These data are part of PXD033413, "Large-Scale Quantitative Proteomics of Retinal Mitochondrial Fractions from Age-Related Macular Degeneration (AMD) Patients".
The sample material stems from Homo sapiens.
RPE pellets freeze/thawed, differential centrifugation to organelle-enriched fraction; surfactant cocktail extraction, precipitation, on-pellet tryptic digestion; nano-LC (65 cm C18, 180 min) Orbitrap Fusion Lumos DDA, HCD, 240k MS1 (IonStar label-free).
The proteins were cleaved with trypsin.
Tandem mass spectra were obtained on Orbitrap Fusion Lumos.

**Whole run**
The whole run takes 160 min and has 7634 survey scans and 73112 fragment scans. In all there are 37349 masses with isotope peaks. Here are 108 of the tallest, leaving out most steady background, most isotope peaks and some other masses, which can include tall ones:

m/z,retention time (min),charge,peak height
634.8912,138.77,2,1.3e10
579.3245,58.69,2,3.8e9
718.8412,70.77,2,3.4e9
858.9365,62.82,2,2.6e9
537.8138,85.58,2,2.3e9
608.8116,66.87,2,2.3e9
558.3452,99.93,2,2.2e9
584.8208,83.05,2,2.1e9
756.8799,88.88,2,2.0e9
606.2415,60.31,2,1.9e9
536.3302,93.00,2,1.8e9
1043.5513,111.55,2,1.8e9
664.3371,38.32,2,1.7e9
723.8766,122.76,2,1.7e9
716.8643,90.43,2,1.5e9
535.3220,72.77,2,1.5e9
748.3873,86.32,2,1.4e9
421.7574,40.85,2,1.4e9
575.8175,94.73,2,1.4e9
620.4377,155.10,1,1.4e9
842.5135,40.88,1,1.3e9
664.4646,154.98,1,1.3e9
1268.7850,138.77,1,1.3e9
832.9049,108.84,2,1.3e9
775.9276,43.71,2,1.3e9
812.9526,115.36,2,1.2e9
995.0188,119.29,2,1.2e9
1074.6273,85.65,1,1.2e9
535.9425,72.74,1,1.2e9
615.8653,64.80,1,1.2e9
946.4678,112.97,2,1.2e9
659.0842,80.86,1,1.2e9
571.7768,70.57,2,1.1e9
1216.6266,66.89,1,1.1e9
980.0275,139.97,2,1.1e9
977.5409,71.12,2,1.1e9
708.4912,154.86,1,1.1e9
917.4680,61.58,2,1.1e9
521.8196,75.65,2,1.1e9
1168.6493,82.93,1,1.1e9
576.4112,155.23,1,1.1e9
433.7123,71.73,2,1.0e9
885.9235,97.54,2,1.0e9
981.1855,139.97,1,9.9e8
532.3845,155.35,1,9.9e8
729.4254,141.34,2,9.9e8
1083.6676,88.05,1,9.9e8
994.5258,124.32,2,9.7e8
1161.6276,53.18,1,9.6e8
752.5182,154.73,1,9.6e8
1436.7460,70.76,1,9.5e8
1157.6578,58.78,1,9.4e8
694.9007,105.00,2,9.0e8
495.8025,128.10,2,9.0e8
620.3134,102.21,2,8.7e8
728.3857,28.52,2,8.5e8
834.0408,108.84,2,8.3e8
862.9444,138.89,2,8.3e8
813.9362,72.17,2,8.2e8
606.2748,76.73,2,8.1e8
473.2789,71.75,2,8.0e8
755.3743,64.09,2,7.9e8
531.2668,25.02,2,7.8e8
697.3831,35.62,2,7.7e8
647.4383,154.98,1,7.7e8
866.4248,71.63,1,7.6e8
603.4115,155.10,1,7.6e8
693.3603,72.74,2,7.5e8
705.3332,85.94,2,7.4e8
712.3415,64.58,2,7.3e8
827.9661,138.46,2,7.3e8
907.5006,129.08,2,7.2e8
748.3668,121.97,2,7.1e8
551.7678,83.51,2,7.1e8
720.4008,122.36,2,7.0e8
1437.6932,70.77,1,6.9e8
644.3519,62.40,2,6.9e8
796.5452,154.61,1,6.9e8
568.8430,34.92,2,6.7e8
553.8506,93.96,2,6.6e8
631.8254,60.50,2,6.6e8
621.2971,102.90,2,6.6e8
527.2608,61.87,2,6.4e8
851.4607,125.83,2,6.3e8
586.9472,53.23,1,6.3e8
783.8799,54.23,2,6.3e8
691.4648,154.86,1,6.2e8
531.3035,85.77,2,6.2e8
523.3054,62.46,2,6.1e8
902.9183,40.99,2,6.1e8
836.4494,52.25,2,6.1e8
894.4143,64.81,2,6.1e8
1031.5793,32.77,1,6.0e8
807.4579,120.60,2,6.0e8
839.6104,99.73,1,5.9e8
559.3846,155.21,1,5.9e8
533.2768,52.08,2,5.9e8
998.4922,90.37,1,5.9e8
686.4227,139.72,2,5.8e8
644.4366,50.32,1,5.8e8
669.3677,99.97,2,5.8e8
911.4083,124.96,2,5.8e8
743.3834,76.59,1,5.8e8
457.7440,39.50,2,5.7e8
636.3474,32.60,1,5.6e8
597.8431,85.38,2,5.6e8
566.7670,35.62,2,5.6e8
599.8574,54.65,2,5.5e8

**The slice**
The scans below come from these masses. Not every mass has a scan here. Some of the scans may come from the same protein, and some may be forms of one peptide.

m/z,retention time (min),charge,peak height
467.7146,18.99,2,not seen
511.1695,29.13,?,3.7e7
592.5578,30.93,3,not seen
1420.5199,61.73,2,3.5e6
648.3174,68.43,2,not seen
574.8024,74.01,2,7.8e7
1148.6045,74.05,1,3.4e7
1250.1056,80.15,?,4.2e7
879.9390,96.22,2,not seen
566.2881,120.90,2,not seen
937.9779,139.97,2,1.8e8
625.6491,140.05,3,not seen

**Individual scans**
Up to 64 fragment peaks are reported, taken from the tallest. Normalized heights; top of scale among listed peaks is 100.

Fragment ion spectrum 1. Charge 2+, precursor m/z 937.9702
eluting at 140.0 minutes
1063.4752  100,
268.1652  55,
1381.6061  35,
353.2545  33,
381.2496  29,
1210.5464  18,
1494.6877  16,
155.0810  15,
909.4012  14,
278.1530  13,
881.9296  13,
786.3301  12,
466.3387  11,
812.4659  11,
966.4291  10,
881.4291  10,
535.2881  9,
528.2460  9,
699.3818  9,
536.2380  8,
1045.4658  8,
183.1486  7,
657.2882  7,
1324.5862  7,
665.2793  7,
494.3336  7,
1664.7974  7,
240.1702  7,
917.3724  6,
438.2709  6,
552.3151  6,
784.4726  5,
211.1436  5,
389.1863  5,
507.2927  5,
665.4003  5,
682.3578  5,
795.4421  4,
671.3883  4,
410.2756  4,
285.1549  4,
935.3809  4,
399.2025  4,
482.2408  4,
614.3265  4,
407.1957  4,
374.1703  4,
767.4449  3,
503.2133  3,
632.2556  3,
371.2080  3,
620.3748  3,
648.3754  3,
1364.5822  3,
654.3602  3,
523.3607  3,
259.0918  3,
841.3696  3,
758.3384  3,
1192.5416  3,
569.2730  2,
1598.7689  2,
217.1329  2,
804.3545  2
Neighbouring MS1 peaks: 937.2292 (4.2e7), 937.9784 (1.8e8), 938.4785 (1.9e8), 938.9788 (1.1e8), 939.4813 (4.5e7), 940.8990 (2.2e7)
First choice: LPGLLGNFPGPFEEEMK
Conf.: almost certain
From: Acid ceramidase (ASAH1, Q13510)
Peak assignments:
internal PG 155.08
a2+ 183.15
b2+ 211.14
a3+ 240.17
internal EE 259.09
b3+ 268.17
y2+ 278.15
internal LGN 285.15
a4+ 353.25
internal PFE 374.17
b4+ 381.25
y3-H2O+ 389.19
internal FPGP 399.20
y3+ 407.20
internal PGLLG 438.27
a5+ 466.34
b5+ 494.33
internal PFEE 503.21
internal PGPFE 528.25
y4+ 536.24
internal PGLLGN 552.32
internal PFEEE 632.26
b7-NH3+ 648.38
internal PGPFEE 657.29
y5+ 665.28
b7+ 665.40
a8+ 784.47
b8-NH3+ 795.44
b8+ 812.47
y16++ 881.43
y16++ isotope 881.93
y7+ 909.40
y8+ 966.43
y9-H2O+ 1045.47
y9+ 1063.48
y10-H2O+ 1192.54
y10+ 1210.55
y11+ 1324.59
y12-NH3+ 1364.58
y12+ 1381.61
y13+ 1494.69
y15+ 1664.80

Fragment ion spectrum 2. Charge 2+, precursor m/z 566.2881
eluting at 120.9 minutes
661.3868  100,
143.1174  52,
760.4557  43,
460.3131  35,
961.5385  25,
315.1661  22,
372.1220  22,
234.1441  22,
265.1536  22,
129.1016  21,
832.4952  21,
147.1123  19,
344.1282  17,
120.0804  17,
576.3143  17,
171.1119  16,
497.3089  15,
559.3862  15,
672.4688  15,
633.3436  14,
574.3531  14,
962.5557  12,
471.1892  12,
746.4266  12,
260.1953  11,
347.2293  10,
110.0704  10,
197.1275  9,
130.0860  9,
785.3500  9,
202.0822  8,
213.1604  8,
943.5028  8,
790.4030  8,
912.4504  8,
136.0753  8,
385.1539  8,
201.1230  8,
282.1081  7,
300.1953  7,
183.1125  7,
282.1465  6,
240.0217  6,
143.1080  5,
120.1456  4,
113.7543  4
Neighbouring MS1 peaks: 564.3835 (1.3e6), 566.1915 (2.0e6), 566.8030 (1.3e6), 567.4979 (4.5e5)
First choice: C(+39.99)DIVSNLISK
Conf.: more likely than not
From: Integrin beta-8 (ITGB8, P26012), if the peptide is right
Peak assignments:
y1-H2O+ 129.10
y1-NH3+ 130.09
y1+ 147.11
internal IS-H2O 183.11
internal IS 201.12
internal SN 202.08
internal IV 213.16
y2+ 234.14
internal SNL 315.17
a3+ 344.13
y3+ 347.23
b3+ 372.12
y4+ 460.31
b4+ 471.19
y5+ 574.35
y6+ 661.39
y7+ 760.46
b7+ 785.35

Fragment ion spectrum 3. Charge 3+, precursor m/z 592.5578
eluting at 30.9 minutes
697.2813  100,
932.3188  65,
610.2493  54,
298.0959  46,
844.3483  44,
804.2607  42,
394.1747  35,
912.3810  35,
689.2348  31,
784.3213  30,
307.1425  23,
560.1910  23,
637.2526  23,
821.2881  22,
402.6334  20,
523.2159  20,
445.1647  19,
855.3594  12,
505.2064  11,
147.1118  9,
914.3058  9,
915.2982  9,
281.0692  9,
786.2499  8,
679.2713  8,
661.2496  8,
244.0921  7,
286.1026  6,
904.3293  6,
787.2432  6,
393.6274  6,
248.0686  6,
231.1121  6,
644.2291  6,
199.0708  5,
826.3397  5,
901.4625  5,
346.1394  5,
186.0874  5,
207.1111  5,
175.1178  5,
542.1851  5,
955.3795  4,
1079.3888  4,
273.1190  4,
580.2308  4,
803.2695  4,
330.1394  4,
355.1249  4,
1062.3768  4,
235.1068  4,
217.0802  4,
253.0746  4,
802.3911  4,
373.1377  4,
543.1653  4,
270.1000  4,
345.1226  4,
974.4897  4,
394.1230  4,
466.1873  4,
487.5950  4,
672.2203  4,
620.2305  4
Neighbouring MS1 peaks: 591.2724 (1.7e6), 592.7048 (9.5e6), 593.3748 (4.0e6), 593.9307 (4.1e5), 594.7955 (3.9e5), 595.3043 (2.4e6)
First choice: C(+57.02)HFDEDQFSSESC(+57.02)K
Conf.: almost certain
From: Integrin beta-8 (ITGB8, P26012)
Peak assignments:
y1+ 147.11
internal SE-H2O 199.07
internal FS-CO 207.11
internal SE 217.08
internal FS 235.11
internal DQ 244.09
internal SC(+57.02) 248.07
a2+ 270.10
b2+ 298.10
y2+ 307.14
b5++ 345.12
internal EDQ-H2O 355.12
internal EDQ 373.14
b6-H2O++ 393.63
y3+ 394.17
b6++ 402.63
b3+ 445.16
y4-H2O+ 505.21
y4+ 523.22
b4-H2O+ 542.19
b4+ 560.19
y5+ 610.25
y6-H2O+ 679.27
b5+ 689.23
y6+ 697.28
b6-H2O+ 786.25
b6+ 804.26
y7-H2O+ 826.34
y7+ 844.35
a7+ 904.33
b7-H2O+ 914.31
b7-NH3+ 915.30
b7+ 932.32
y8-NH3+ 955.38
b8+ 1079.39

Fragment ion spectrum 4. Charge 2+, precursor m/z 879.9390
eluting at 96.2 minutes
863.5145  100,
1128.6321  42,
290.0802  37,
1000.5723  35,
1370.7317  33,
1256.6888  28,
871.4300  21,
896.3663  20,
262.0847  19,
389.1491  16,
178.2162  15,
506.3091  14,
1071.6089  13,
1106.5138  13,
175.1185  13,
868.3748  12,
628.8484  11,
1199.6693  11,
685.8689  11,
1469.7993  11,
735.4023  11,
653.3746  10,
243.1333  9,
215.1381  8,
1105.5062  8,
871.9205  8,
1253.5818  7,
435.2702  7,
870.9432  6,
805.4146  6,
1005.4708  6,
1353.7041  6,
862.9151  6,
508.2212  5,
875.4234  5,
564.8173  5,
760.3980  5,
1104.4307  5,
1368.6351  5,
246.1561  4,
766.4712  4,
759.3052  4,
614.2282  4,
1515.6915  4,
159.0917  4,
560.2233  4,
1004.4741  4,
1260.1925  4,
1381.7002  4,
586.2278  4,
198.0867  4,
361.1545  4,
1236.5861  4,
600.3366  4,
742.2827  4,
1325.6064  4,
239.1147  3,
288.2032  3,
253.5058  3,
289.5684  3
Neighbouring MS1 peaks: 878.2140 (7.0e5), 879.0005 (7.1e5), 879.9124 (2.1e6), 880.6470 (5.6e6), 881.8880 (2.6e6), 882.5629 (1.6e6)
First choice: C(+57.02)EVNGAGAHPLFAFLR
Conf.: almost certain
From: Glutathione peroxidase 1 (GPX1, P07203)
Peak assignments:
y1+ 175.12
a2+ 262.08
y2+ 288.20
b2+ 290.08
a3+ 361.15
b3+ 389.15
y3+ 435.27
y4+ 506.31
y10++ 564.82
y11++ 600.34
b6-NH3+ 614.23
y12++ 628.85
y5+ 653.37
y13++ 685.87
y14++ 735.40
b8-NH3+ 742.28
b8+ 759.31
y7+ 863.51
a9+ 868.37
p-H2O++ 870.94
p-NH3++ 871.43
b9+ 896.37
y8+ 1000.57
y9+ 1071.61
b11+ 1106.51
y10+ 1128.63
y11+ 1199.67
b12+ 1253.58
y12+ 1256.69
y13-NH3+ 1353.70
y13+ 1370.73
y14+ 1469.80

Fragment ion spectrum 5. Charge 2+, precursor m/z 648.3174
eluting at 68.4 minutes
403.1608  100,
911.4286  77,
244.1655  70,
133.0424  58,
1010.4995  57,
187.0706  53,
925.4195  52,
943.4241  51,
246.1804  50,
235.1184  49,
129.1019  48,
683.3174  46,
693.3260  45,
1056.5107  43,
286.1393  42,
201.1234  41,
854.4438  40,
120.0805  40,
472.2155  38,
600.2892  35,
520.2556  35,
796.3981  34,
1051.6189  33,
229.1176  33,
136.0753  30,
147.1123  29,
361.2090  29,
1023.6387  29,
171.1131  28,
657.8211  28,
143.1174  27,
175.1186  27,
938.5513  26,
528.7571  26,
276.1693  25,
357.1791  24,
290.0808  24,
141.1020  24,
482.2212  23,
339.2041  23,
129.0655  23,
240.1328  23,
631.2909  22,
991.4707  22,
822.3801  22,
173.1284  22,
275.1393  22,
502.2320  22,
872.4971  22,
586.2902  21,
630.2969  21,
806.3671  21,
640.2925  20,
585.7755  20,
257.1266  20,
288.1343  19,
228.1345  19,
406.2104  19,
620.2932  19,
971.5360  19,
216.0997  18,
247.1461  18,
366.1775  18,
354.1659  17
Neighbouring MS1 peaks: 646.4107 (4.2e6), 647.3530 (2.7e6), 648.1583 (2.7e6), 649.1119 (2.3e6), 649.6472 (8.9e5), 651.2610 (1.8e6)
First choice: EGVVDIYNC(+57.02)VK
Conf.: almost certain
From: Receptor-type tyrosine-protein phosphatase kappa (PTPRK, Q15262) (or a close relative)
Peak assignments:
y1-H2O+ 129.10
immonium C(cam) 133.04
immonium Y 136.08
y1+ 147.11
b2+ 187.07
y2+ 246.18
b3+ 286.14
y3+ 406.21
b5-H2O+ 482.22
y4+ 520.26
y5+ 683.32
y6+ 796.40
y7+ 911.43
y8+ 1010.50

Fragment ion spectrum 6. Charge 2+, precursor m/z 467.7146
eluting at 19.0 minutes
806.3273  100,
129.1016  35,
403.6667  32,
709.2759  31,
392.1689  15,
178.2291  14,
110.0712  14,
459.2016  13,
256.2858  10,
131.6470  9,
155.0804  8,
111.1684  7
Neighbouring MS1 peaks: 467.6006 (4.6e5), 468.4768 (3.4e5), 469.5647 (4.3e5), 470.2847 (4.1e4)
First choice: KPGMEGC(+57.02)R
Conf.: highly likely
From: Integrin beta-8 (ITGB8, P26012)
Peak assignments:
internal PG 155.08
y3+ 392.17
y7++ 403.67
p-NH3++ 459.20
y6+ 709.28
y7+ 806.33

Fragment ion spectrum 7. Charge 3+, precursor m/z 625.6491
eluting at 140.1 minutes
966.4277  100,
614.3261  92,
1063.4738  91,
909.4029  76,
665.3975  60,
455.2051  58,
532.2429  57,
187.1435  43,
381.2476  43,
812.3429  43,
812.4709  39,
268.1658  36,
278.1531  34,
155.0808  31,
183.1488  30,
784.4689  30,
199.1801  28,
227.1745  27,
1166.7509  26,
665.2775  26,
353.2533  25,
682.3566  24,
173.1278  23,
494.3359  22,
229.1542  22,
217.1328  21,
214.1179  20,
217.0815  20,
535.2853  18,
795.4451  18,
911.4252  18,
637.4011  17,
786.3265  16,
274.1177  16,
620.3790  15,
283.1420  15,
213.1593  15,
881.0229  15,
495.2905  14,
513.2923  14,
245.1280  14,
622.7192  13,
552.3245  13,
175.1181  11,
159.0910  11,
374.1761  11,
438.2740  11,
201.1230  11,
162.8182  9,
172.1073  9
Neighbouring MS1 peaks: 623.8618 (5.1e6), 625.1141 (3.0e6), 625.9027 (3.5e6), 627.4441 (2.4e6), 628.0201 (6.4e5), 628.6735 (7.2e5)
Same neutral mass as scan 1, in a different charge state and at about the same time. Shared peaks include scan 1's b5+, b7+, b8+, y2+, y5+, y7+, y8+ and y9+.
First choice: LPGLLGNFPGPFEEEMK
Conf.: almost certain
From: Acid ceramidase (ASAH1, Q13510)
Peak assignments:
internal PG 155.08
a2+ 183.15
internal LL-CO 199.18
internal FP-CO 217.13
internal LL 227.17
internal FP 245.13
b3+ 268.17
y2+ 278.15
a4+ 353.25
b4+ 381.25
internal PGLLG 438.27
y7++ 455.21
b5+ 494.34
y9++ 532.24
a7+ 637.40
y5+ 665.28
b7+ 665.40
a8+ 784.47
b8-NH3+ 795.45
y6+ 812.34
b8+ 812.47
y7+ 909.40
y8+ 966.43
y9+ 1063.47

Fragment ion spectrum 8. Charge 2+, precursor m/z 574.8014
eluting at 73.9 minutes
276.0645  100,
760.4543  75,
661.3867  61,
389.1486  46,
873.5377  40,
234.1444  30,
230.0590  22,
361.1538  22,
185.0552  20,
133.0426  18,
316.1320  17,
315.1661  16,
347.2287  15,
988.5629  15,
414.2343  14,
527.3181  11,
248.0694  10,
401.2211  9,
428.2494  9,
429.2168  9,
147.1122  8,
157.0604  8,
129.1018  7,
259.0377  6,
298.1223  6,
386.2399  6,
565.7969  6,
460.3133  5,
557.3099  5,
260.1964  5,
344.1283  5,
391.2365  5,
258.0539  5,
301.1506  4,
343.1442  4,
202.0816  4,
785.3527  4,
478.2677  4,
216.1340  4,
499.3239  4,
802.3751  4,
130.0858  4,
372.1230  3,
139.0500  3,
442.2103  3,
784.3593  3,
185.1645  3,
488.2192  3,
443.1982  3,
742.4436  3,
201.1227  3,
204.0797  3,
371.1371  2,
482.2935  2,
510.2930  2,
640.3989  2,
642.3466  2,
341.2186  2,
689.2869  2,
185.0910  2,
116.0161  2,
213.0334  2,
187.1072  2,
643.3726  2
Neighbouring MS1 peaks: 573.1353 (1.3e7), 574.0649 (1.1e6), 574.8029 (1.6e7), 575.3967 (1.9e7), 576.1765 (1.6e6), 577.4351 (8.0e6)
First choice: C(+57.02)DIVSNLISK
Conf.: almost certain
From: Integrin beta-8 (ITGB8, P26012)
Peak assignments:
y1-H2O+ 129.10
y1-NH3+ 130.09
a1+ 133.04
y1+ 147.11
internal VS 187.11
internal IS 201.12
internal SN 202.08
y2-H2O+ 216.13
y2+ 234.14
a2+ 248.07
b2-H2O+ 258.05
b2+ 276.06
internal VSN 301.15
internal SNL 315.17
internal NLI 341.22
y3+ 347.23
a3+ 361.15
b3-H2O+ 371.14
b3+ 389.15
internal IVSN 414.23
internal SNLI 428.25
y4+ 460.31
b4+ 488.22
p-H2O++ 565.80
y6-H2O+ 643.37
y6+ 661.39
b6+ 689.29
y7-H2O+ 742.44
y7+ 760.45
b7-H2O+ 784.36
b7-NH3+ 785.35
b7+ 802.38
y8+ 873.54
y9+ 988.56

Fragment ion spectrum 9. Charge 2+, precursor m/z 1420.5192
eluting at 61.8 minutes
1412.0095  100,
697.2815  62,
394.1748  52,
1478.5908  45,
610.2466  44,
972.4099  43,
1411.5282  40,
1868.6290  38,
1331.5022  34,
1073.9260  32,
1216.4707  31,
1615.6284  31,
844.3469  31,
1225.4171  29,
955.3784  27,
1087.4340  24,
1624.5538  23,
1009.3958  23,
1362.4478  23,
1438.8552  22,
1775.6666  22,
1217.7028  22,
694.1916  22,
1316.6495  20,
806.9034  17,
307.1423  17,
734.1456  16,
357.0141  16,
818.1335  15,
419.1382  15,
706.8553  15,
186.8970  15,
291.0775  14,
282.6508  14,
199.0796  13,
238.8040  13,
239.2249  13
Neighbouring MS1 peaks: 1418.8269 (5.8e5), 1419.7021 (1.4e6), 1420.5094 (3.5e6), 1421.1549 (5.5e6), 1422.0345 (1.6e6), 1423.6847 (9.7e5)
Against scan 3, the neutral mass is about 1064.37 Da heavier. Recurring here: scan 3's y2+, y3+, y5+, y6+ and y7+. Moved by the same mass: scan 3's b2+ to 1362.45 (b10+ here), b4+ to 1624.55 (b12+ here), b6+ to 1868.63 (b14+ here).
First choice: C(+39.99)FQC(+57.02)DENKC(+57.02)HFDEDQFSSESC(+57.02)K
Conf.: more likely than not
From: Integrin beta-8 (ITGB8, P26012), if the peptide is right
Peak assignments:
b2+ 291.08
y2+ 307.14
y3+ 394.17
b3+ 419.14
y5+ 610.25
b5+ 694.19
y6+ 697.28
y7+ 844.35
y8-NH3+ 955.38
y8+ 972.41
y16++ 1009.40
y17++ 1073.93
y9+ 1087.43
y10+ 1216.47
b9+ 1225.42
y11+ 1331.50
b10+ 1362.45
p-H2O++ 1411.53
p-NH3++ 1412.01
y12+ 1478.59
y13+ 1615.63
b12+ 1624.55
y14+ 1775.67
b14+ 1868.63

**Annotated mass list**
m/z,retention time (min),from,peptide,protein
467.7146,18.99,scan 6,KPGMEGC(+57.02)R,ITGB8
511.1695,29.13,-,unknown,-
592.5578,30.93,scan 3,C(+57.02)HFDEDQFSSESC(+57.02)K,ITGB8
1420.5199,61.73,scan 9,C(+39.99)FQC(+57.02)DENKC(+57.02)HFDEDQFSSESC(+57.02)K (uncertain),"ITGB8, if the peptide is right"
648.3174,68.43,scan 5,EGVVDIYNC(+57.02)VK,PTPRK (or a close relative)
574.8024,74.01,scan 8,C(+57.02)DIVSNLISK,ITGB8
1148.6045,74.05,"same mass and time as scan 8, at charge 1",C(+57.02)DIVSNLISK,ITGB8
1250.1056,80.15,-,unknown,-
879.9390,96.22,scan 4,C(+57.02)EVNGAGAHPLFAFLR,GPX1
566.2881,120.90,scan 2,C(+39.99)DIVSNLISK (uncertain),"ITGB8, if the peptide is right"
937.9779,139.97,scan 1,LPGLLGNFPGPFEEEMK,ASAH1
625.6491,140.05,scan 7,LPGLLGNFPGPFEEEMK,ASAH1

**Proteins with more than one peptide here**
- Scans 3, 6 and 8: 3 peptides of Integrin beta-8 (ITGB8, P26012). These scans cover residues 83-92, 413-420 and 499-512 of its 769 residues. Scans 2 and 9 may belong here too.